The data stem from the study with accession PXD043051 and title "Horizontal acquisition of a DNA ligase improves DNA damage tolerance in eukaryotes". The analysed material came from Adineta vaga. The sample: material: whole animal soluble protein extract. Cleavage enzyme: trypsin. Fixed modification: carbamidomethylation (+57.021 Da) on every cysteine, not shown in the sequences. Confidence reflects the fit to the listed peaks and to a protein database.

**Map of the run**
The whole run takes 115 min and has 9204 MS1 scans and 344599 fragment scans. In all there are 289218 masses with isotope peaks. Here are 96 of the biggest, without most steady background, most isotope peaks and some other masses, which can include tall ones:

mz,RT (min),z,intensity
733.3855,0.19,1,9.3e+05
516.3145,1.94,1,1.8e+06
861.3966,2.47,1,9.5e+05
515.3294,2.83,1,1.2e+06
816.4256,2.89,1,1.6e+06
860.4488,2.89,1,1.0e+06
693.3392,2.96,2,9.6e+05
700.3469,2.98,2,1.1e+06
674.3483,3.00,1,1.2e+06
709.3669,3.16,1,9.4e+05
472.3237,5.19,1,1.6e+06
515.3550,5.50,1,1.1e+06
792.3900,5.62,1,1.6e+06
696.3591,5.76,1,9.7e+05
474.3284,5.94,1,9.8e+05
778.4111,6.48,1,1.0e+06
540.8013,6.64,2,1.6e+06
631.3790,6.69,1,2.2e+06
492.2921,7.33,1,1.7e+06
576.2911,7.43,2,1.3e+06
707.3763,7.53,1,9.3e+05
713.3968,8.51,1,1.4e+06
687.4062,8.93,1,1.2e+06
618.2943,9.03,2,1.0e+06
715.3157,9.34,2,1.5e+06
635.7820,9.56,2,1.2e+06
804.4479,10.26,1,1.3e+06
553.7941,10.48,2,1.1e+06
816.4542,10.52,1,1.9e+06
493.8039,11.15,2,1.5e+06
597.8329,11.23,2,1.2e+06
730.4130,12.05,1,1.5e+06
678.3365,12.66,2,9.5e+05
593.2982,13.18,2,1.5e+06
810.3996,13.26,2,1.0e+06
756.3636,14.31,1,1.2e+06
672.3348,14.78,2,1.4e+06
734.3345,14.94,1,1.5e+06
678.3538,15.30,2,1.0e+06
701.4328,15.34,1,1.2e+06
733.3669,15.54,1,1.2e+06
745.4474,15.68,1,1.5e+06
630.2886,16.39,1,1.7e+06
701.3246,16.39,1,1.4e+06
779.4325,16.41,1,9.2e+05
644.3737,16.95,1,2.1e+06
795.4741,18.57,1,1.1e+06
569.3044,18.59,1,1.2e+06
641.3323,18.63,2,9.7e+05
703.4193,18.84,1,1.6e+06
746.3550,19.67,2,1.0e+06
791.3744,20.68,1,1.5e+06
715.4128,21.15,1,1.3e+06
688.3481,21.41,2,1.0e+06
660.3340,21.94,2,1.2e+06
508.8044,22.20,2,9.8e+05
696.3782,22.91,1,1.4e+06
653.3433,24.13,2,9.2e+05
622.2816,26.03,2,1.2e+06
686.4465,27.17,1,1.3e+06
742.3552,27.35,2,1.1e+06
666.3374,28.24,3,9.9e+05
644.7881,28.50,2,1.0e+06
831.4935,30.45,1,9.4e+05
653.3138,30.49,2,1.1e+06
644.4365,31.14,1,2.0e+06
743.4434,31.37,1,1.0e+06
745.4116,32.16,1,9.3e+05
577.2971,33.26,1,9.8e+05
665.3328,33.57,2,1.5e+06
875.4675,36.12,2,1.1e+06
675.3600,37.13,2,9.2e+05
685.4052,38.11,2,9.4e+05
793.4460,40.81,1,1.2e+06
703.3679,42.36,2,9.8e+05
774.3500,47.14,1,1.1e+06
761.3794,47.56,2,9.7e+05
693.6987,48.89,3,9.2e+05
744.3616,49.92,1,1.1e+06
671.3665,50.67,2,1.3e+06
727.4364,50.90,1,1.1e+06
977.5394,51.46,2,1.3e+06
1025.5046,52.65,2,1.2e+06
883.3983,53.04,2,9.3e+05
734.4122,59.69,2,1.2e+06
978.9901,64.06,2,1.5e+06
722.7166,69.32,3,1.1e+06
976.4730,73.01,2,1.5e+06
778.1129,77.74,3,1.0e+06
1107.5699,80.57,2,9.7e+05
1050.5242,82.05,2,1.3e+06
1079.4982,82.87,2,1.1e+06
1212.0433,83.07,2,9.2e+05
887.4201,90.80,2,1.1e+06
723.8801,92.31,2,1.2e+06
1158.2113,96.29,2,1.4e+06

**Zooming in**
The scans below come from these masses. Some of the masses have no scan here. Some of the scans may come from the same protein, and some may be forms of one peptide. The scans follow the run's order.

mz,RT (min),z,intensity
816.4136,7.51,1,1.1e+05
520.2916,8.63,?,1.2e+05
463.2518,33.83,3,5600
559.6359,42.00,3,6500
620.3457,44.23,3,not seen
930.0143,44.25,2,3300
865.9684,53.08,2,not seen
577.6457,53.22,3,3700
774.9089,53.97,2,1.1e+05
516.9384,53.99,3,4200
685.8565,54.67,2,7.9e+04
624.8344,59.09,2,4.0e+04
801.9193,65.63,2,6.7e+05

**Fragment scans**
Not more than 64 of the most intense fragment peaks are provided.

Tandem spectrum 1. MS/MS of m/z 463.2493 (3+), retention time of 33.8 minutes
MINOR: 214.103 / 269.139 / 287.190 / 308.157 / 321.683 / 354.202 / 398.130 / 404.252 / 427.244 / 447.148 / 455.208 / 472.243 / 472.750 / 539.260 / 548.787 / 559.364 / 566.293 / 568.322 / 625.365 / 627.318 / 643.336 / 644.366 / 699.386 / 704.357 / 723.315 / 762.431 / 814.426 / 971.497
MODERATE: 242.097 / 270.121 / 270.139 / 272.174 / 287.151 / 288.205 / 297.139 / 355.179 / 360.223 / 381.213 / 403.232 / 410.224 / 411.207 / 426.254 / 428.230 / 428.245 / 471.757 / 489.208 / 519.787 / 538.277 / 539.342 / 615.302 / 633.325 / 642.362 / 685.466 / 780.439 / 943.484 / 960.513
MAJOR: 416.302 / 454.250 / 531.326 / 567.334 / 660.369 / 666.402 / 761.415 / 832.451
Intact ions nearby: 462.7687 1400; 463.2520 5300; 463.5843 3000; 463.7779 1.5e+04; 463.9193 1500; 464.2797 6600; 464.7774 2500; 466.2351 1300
Peak identities: 416.302 y3, 531.326 y4, 660.369 y5, 761.415 y6, 381.213 y6 2+, 832.451 y7, 960.513 y8, 428.230 b3, 642.362 y5-H2O, 643.336 y5-NH3, 321.683 y5-H2O 2+, 943.484 y8-NH3, 471.757 y8-H2O 2+, 472.243 y8-NH3 2+, 297.139 b2-H2O, 410.224 b3-H2O, 411.207 b3-NH3, 538.277 b4-H2O, 539.260 b4-NH3, 287.151 a2
Likeliest peptide: QWIQATEDLRK
Est. probability: 0.99
Protein: Glycosyltransferase 2-like domain-containing protein (EDS130_LOCUS7106, A0A813W1G8, Adineta ricciae)

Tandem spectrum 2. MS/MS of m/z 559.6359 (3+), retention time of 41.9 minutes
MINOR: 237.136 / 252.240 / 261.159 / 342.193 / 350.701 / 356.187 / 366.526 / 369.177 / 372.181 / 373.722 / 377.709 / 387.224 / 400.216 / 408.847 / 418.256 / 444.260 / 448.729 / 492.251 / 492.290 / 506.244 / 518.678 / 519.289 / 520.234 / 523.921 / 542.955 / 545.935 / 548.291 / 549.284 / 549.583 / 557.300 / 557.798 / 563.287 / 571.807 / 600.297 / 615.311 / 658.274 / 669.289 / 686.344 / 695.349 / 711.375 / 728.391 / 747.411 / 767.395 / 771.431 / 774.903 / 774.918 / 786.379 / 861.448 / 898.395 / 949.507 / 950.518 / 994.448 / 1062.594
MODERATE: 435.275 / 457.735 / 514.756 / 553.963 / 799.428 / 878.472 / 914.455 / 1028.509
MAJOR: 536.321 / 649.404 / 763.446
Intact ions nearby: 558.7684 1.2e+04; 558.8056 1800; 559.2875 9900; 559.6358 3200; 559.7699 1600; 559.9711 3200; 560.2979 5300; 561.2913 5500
Peak identities: 435.275 y3, 536.321 y4, 649.404 y5, 763.446 y6, 878.472 y7, 949.507 y8, 1062.594 y9, 774.903 y14 2+, 615.311 b6, 728.391 b7, 799.428 b8, 400.216 b8 2+, 914.455 b9, 457.735 b9 2+, 1028.509 b10, 514.756 b10 2+, 695.349 b13 2+, 519.289 y4-NH3, 861.448 y7-NH3, 711.375 b7-NH3, 356.187 b7-NH3 2+, 448.729 b9-H2O 2+, 506.244 b10-NH3 2+, 686.344 b13-H2O 2+, 771.431 a8, 553.963 precursor-NH3 3+, 261.159 int FI
Likeliest peptide: KDGKGELADNITFIR
Est. probability: 0.99
Protein: Glycosyltransferase 2-like domain-containing protein (EDS130_LOCUS7106, A0A813W1G8, Adineta ricciae)

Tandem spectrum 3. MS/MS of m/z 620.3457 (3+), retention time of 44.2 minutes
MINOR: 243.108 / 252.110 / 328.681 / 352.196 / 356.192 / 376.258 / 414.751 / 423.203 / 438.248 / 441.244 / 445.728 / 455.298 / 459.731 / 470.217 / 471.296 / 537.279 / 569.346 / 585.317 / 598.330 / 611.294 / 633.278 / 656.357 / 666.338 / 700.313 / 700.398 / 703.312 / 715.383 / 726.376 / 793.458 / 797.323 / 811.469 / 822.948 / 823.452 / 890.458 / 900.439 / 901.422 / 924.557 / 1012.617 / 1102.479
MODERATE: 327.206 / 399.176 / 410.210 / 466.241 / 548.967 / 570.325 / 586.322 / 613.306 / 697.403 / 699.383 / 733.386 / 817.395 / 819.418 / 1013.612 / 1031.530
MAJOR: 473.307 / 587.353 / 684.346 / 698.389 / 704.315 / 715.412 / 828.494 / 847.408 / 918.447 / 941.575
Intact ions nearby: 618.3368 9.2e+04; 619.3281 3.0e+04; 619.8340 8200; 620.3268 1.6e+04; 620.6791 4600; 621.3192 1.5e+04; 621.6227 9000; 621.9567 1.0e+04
Peak identities: 376.258 y3, 473.307 y4, 587.353 y5, 715.412 y6, 828.494 y7, 414.751 y7 2+, 941.575 y8, 471.296 y8 2+, 1012.617 y9, 697.403 y12 2+, 822.948 y14 2+, 548.967 y14 3+, 352.196 b3, 466.241 b4, 613.306 b5, 684.346 b6, 847.408 b7, 918.447 b8, 459.731 b8 2+, 1031.530 b9, 455.298 y4-H2O, 569.346 y5-H2O, 570.325 y5-NH3, 698.389 y6-NH3, 811.469 y7-NH3, 924.557 y8-NH3, 666.338 b6-H2O, 900.439 b8-H2O, 901.422 b8-NH3, 733.386 b13-H2O 2+, 438.248 a4, 585.317 a5, 819.418 a7, 890.458 a8, 243.108 int QN, 252.110 int HN, 356.192 int LQN, 399.176 int HNF, 441.244 int NPTK, 470.217 int HNFA, 823.452 y14 2+ isotope
Likeliest peptide: TIHNFAYAILQNPTKK
Est. probability: 0.99
Protein: Glycosyltransferase 2-like domain-containing protein (EDS130_LOCUS7106, A0A813W1G8, Adineta ricciae)

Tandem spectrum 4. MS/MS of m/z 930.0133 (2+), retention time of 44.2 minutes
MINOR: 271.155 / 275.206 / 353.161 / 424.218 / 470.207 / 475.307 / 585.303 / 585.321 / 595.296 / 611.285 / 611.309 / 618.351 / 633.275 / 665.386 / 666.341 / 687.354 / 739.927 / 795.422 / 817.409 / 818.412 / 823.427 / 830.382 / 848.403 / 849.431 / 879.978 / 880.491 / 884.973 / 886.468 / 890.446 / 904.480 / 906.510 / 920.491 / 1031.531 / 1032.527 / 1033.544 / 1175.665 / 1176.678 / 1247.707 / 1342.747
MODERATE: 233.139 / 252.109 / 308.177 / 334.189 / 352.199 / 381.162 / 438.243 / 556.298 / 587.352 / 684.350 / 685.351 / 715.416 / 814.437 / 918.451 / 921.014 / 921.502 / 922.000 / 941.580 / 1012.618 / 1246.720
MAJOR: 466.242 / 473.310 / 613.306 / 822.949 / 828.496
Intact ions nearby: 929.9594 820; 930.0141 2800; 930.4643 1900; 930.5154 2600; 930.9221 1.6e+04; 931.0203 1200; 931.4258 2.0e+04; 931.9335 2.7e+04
Same neutral mass as scan 3, in a different charge state and at about the same time. The peaks in common include scan 3's b9, y4, y5, y6, y7, y8, y9 and y14 2+.
Peak identities: 275.206 y2, 473.310 y4, 587.352 y5, 715.416 y6, 828.496 y7, 941.580 y8, 1012.618 y9, 1246.720 y11, 822.949 y14 2+, 352.199 b3, 466.242 b4, 613.306 b5, 684.350 b6, 918.451 b8, 1031.531 b9, 814.437 y14-NH3 2+, 334.189 b3-H2O, 595.296 b5-H2O, 666.341 b6-H2O, 830.382 b7-NH3, 685.351 b12-NH3 2+, 921.014 precursor-H2O 2+, 921.502 precursor-NH3 2+, 252.109 int HN, 922.000 precursor-NH3 2+ isotope, 1032.527 b9 isotope
Likeliest peptide: TIHNFAYAILQNPTKK
Est. probability: 0.99
Protein: Glycosyltransferase 2-like domain-containing protein (EDS130_LOCUS7106, A0A813W1G8, Adineta ricciae)

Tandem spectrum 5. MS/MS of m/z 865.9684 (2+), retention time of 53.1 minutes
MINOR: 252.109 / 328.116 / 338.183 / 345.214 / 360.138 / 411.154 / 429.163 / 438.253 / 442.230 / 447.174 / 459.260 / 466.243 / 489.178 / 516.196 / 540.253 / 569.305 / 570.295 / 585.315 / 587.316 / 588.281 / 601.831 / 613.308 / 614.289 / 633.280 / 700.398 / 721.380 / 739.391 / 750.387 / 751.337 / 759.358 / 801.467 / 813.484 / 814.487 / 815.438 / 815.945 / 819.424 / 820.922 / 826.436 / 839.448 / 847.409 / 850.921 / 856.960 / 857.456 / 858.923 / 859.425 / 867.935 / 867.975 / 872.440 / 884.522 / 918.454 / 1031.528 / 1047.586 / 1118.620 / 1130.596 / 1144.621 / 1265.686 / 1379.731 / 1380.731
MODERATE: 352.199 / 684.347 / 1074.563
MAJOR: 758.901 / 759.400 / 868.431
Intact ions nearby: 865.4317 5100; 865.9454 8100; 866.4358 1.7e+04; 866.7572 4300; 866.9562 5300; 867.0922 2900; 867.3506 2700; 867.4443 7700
Against scan 4, this peptide measures about 128.09 Da lighter. Recurring here: that scan's b3, b4, b5, b6, b8 and b9. Moved by the same mass: scan 4's y4 to 345.214 (y3 here), y5 to 459.260 (y4 here), y6 to 587.316 (y5 here), y7 to 700.398 (y6 here), y8 to 813.484 (y7 here).
Peak identities: 345.214 y3, 459.260 y4, 587.316 y5, 700.398 y6, 813.484 y7, 884.522 y8, 1047.586 y9, 1118.620 y10, 1265.686 y11, 1379.731 y12, 758.901 y13 2+, 815.438 y14 2+, 352.199 b3, 466.243 b4, 613.308 b5, 684.347 b6, 847.409 b7, 918.454 b8, 1031.528 b9, 1144.621 b10, 442.230 y4-NH3, 569.305 y5-H2O, 570.295 y5-NH3, 750.387 y13-NH3 2+, 585.315 a5, 856.960 precursor-H2O 2+, 857.456 precursor-NH3 2+, 759.400 y13 2+ isotope, 814.487 y7 isotope, 815.945 y14 2+ isotope, 1380.731 y12 isotope
Likeliest peptide: TIHNFAYAILQNPTK
Est. probability: 0.99
Protein: Glycosyltransferase 2-like domain-containing protein (EDS130_LOCUS7106, A0A813W1G8, Adineta ricciae)

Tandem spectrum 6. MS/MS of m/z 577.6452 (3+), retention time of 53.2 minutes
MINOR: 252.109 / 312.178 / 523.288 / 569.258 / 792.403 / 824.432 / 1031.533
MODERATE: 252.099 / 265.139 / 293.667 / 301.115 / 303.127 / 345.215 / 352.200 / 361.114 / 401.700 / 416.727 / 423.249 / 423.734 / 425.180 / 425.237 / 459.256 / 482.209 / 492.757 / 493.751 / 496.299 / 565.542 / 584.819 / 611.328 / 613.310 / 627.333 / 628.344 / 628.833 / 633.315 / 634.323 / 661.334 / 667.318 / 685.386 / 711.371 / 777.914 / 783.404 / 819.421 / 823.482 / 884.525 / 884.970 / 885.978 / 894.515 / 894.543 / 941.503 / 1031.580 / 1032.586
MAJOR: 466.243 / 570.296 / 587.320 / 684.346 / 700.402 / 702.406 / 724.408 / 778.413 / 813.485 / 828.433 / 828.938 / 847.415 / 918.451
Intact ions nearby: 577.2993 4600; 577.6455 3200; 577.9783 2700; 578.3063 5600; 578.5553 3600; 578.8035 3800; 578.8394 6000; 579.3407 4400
The same neutral mass as scan 5, at another charge and at about the same time. The peaks in common include scan 5's b8, b9, y3, y4, y5, y6, y7 and y8.
Peak identities: 345.215 y3, 459.256 y4, 587.320 y5, 700.402 y6, 813.485 y7, 884.525 y8, 352.200 b3, 466.243 b4, 613.310 b5, 684.346 b6, 847.415 b7, 918.451 b8, 1031.533 b9, 570.296 y5-NH3, 667.318 b6-NH3, 819.421 a7, 252.109 int HN
Likeliest peptide: TIHNFAYAILQNPTK
Est. probability: 0.99
Protein: Glycosyltransferase 2-like domain-containing protein (EDS130_LOCUS7106, A0A813W1G8, Adineta ricciae)
Apparently also in the isolation window: NADIQLTGELSHHAVLDAIHR (4+), giving 301.115 b3, 312.178 y2, 496.299 y4, 611.328 y5, 724.408 y6, 823.482 y7, 894.515 y8, 1031.580 y9

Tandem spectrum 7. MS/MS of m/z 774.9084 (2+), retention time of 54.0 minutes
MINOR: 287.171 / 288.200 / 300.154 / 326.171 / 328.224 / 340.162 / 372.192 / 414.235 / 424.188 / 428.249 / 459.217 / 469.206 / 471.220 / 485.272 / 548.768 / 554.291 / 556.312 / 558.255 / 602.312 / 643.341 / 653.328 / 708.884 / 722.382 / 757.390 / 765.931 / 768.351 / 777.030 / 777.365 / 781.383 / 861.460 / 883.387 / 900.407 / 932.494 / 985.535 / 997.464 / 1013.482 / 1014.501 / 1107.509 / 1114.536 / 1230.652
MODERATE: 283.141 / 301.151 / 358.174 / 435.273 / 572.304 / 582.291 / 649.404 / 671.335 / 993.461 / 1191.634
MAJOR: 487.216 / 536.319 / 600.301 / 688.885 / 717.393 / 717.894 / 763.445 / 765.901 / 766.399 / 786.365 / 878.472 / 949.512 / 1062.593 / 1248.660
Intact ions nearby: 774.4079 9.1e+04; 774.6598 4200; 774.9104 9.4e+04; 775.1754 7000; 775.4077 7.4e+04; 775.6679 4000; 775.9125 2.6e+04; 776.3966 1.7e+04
Compared with scan 2, this peptide measures about 128.08 Da lighter. Shared peaks include that scan's y3, y4, y5, y6, y7, y8 and y9. Shifted by that mass: that scan's b6 to 487.216 (b5 here), b7 to 600.301 (b6 here), b8 to 671.335 (b7 here), b9 to 786.365 (b8 here), b10 to 900.407 (b9 here).
Peak identities: 288.200 y2, 435.273 y3, 536.319 y4, 649.404 y5, 763.445 y6, 878.472 y7, 949.512 y8, 1062.593 y9, 1191.634 y10, 1248.660 y11, 688.885 y12 2+, 717.393 y13 2+, 301.151 b3, 358.174 b4, 487.216 b5, 600.301 b6, 671.335 b7, 786.365 b8, 900.407 b9, 1013.482 b10, 1114.536 b11, 861.460 y7-NH3, 932.494 y8-NH3, 1230.652 y11-H2O, 708.884 y13-NH3 2+, 283.141 b3-H2O, 340.162 b4-H2O, 469.206 b5-H2O, 582.291 b6-H2O, 653.328 b7-H2O, 768.351 b8-H2O, 883.387 b9-NH3, 548.768 b11-H2O 2+, 459.217 a5, 572.304 a6, 643.341 a7, 765.901 precursor-H2O 2+, 766.399 precursor-NH3 2+, 300.154 int GEL, 428.249 int KGEL, 717.894 y13 2+ isotope
Likeliest peptide: DGKGELADNITFIR
Est. probability: 0.99
Protein: Glycosyltransferase 2-like domain-containing protein (EDS130_LOCUS7106, A0A813W1G8, Adineta ricciae)

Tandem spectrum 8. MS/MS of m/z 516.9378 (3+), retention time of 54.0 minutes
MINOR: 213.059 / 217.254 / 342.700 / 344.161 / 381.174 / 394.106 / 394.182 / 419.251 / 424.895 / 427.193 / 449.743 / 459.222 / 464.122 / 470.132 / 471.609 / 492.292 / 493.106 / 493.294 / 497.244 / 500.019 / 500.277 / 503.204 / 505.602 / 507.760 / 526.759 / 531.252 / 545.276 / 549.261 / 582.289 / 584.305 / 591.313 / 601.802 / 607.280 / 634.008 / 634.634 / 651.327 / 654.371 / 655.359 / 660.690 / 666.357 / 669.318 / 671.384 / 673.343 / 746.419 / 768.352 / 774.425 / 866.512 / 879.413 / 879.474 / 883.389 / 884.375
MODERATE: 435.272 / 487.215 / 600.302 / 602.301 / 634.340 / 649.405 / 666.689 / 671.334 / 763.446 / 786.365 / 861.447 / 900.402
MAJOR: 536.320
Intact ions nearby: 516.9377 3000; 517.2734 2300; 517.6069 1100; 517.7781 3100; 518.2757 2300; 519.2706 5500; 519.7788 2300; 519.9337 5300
The same neutral mass as scan 7, in a different charge state and at about the same time. Shared peaks include scan 7's b6, b7, b8, b9, y3, y4, y5 and y6.
Peak identities: 435.272 y3, 536.320 y4, 649.405 y5, 763.446 y6, 487.215 b5, 600.302 b6, 671.334 b7, 786.365 b8, 900.402 b9, 746.419 y6-NH3, 861.447 y7-NH3, 582.289 b6-H2O, 768.352 b8-H2O, 883.389 b9-NH3, 549.261 b11-NH3 2+, 459.222 a5
Likeliest peptide: DGKGELADNITFIR
Est. probability: 0.99
Protein: Glycosyltransferase 2-like domain-containing protein (EDS130_LOCUS7106, A0A813W1G8, Adineta ricciae)

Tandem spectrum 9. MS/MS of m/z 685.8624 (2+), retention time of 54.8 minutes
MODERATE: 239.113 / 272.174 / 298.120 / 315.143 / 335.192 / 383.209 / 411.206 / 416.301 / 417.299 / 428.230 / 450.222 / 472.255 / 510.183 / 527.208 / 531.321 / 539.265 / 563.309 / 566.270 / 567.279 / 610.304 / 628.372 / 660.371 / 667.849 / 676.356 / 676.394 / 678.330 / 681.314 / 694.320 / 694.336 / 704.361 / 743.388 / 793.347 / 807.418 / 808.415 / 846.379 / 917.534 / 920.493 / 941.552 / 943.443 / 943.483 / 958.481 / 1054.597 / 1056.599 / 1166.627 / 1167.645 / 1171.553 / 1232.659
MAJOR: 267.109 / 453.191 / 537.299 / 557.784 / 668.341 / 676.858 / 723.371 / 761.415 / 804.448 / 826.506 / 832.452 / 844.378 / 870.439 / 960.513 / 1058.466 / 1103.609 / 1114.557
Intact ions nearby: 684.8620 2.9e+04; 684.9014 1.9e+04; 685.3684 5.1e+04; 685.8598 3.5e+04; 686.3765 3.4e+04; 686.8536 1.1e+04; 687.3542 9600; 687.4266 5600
Compared with scan 1, this peptide measures about 17.02 Da lighter. The peaks in common include scan 1's y3, y4, y5, y6, y7 and y8. Shifted by that mass: that scan's b3 to 411.206.
Peak identities: 416.301 y3, 531.321 y4, 660.371 y5, 761.415 y6, 832.452 y7, 960.513 y8, 537.299 y9 2+, 298.120 b2, 411.206 b3, 539.265 b4, 610.304 b5, 943.483 y8-NH3, 472.255 y8-NH3 2+, 694.320 b6-NH3, 383.209 a3, 676.858 precursor-H2O 2+, 428.230 int WIQ
Likeliest peptide: [-17.0265]-QWIQATEDLRK
Est. probability: 0.99
Protein: Glycosyltransferase 2-like domain-containing protein (EDS130_LOCUS7106, A0A813W1G8, Adineta ricciae)

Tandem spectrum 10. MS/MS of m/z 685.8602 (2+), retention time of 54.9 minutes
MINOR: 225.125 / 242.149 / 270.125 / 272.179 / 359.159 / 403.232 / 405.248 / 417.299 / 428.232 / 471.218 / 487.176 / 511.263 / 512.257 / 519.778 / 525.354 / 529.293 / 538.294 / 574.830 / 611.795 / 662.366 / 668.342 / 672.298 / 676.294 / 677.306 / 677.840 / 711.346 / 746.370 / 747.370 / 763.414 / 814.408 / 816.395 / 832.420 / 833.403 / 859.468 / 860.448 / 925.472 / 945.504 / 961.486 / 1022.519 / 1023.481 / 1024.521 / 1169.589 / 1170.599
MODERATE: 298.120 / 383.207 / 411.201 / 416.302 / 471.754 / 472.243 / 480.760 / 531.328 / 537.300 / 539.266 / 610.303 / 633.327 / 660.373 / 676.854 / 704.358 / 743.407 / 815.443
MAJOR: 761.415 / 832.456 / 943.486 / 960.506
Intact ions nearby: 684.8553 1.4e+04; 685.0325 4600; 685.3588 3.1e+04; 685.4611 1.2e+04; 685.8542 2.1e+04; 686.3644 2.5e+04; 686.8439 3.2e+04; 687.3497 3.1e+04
Same precursor as scan 9 and at about the same time. Shared peaks include scan 9's b5, y3, y4, y5, y6, y7, y8 and y9 2+.
Peak identities: 416.302 y3, 531.328 y4, 660.373 y5, 761.415 y6, 832.456 y7, 960.506 y8, 480.760 y8 2+, 537.300 y9 2+, 298.120 b2, 411.201 b3, 539.266 b4, 610.303 b5, 711.346 b6, 743.407 y6-H2O, 943.486 y8-NH3, 471.754 y8-H2O 2+, 472.243 y8-NH3 2+, 270.125 a2, 383.207 a3, 676.854 precursor-H2O 2+, 242.149 int IQ, 428.232 int WIQ
Likeliest peptide: [-17.0265]-QWIQATEDLRK
Est. probability: 0.99
Protein: Glycosyltransferase 2-like domain-containing protein (EDS130_LOCUS7106, A0A813W1G8, Adineta ricciae)

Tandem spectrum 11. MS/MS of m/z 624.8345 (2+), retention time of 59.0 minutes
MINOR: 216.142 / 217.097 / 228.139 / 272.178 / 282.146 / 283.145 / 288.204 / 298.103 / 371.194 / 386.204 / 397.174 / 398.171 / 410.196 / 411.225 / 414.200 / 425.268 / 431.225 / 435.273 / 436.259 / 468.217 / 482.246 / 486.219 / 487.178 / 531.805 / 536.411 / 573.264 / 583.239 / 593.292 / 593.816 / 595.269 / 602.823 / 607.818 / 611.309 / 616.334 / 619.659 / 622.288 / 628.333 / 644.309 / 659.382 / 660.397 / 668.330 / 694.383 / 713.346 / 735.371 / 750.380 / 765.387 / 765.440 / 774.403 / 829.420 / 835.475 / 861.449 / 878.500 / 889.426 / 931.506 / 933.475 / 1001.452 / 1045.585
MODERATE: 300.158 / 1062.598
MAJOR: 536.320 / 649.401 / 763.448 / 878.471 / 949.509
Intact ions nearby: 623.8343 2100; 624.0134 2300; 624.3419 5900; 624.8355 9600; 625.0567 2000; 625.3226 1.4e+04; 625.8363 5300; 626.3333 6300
Relative to scan 8, the neutral mass is about 300.14 Da lighter. Shared peaks include that scan's y3, y4, y5 and y6. Shifted by that mass: scan 8's b6 to 300.158 (b3 here), b7 to 371.194 (b4 here), b8 to 486.219 (b5 here).
Peak identities: 288.204 y2, 435.273 y3, 536.320 y4, 649.401 y5, 763.448 y6, 878.471 y7, 949.509 y8, 1062.598 y9, 531.805 y9 2+, 300.158 b3, 371.194 b4, 486.219 b5, 713.346 b7, 861.449 y7-NH3, 431.225 y7-NH3 2+, 931.506 y8-H2O, 1045.585 y9-NH3, 282.146 b3-H2O, 468.217 b5-H2O, 583.239 b6-NH3, 414.200 int LADN
Likeliest peptide: GELADNITFIR
Est. probability: 0.99
Protein: Glycosyltransferase 2-like domain-containing protein (EDS130_LOCUS7106, A0A813W1G8, Adineta ricciae)

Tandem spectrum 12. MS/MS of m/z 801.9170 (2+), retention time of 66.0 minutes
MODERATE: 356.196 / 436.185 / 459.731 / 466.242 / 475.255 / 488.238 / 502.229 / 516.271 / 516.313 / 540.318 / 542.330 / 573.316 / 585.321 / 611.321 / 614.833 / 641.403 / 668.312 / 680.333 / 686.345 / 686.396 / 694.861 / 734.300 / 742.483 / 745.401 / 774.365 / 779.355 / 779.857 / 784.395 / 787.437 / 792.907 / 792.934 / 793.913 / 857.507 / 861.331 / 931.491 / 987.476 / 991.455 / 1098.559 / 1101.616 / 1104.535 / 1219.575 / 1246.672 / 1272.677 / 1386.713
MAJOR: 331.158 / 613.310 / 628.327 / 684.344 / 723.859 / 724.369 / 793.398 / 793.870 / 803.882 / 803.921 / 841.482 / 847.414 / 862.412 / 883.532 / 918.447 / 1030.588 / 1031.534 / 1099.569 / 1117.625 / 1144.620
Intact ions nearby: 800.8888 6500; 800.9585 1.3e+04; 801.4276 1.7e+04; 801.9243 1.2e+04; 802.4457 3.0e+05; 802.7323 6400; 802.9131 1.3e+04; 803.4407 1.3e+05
Compared with scan 6, this peptide measures about 128.09 Da lighter. Shared peaks include that scan's b4, b5, b6, b7, b8 and b9. Moved by the same mass: that scan's y4 to 331.158 (y3 here).
Peak identities: 331.158 y3, 694.861 y12 2+, 466.242 b4, 613.310 b5, 684.344 b6, 847.414 b7, 918.447 b8, 459.731 b8 2+, 1031.534 b9, 516.271 b9 2+, 1144.620 b10, 1272.677 b11, 1386.713 b12, 686.345 y12-NH3 2+, 628.327 b11-NH3 2+, 792.907 precursor-H2O 2+, 793.398 precursor-NH3 2+, 356.196 int LQN
Likeliest peptide: TIHNFAYAILQNPT
Est. probability: 0.99
Protein: Glycosyltransferase 2-like domain-containing protein (EDS130_LOCUS7106, A0A813W1G8, Adineta ricciae)

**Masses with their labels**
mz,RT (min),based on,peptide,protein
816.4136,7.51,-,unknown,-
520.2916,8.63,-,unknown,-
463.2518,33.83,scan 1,QWIQATEDLRK,Glycosyltransferase 2-like domain-containing protein (A0A813W1G8)
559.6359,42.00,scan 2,KDGKGELADNITFIR,Glycosyltransferase 2-like domain-containing protein (A0A813W1G8)
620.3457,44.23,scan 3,TIHNFAYAILQNPTKK,Glycosyltransferase 2-like domain-containing protein (A0A813W1G8)
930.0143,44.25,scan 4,TIHNFAYAILQNPTKK,Glycosyltransferase 2-like domain-containing protein (A0A813W1G8)
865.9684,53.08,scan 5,TIHNFAYAILQNPTK,Glycosyltransferase 2-like domain-containing protein (A0A813W1G8)
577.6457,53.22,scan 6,TIHNFAYAILQNPTK,Glycosyltransferase 2-like domain-containing protein (A0A813W1G8)
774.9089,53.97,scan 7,DGKGELADNITFIR,Glycosyltransferase 2-like domain-containing protein (A0A813W1G8)
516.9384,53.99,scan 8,DGKGELADNITFIR,Glycosyltransferase 2-like domain-containing protein (A0A813W1G8)
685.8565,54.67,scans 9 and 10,[-17.0265]-QWIQATEDLRK,Glycosyltransferase 2-like domain-containing protein (A0A813W1G8)
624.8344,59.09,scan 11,GELADNITFIR,Glycosyltransferase 2-like domain-containing protein (A0A813W1G8)
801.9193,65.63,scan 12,TIHNFAYAILQNPT,Glycosyltransferase 2-like domain-containing protein (A0A813W1G8)

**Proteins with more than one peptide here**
- Scans 1, 2, 3, 4, 5, 6, 7, 8, 9, 10, 11 and 12: 7 peptides of Glycosyltransferase 2-like domain-containing protein (EDS130_LOCUS7106, A0A813W1G8, Adineta ricciae). These scans cover residues 86-110 and 146-161 of its 296 residues.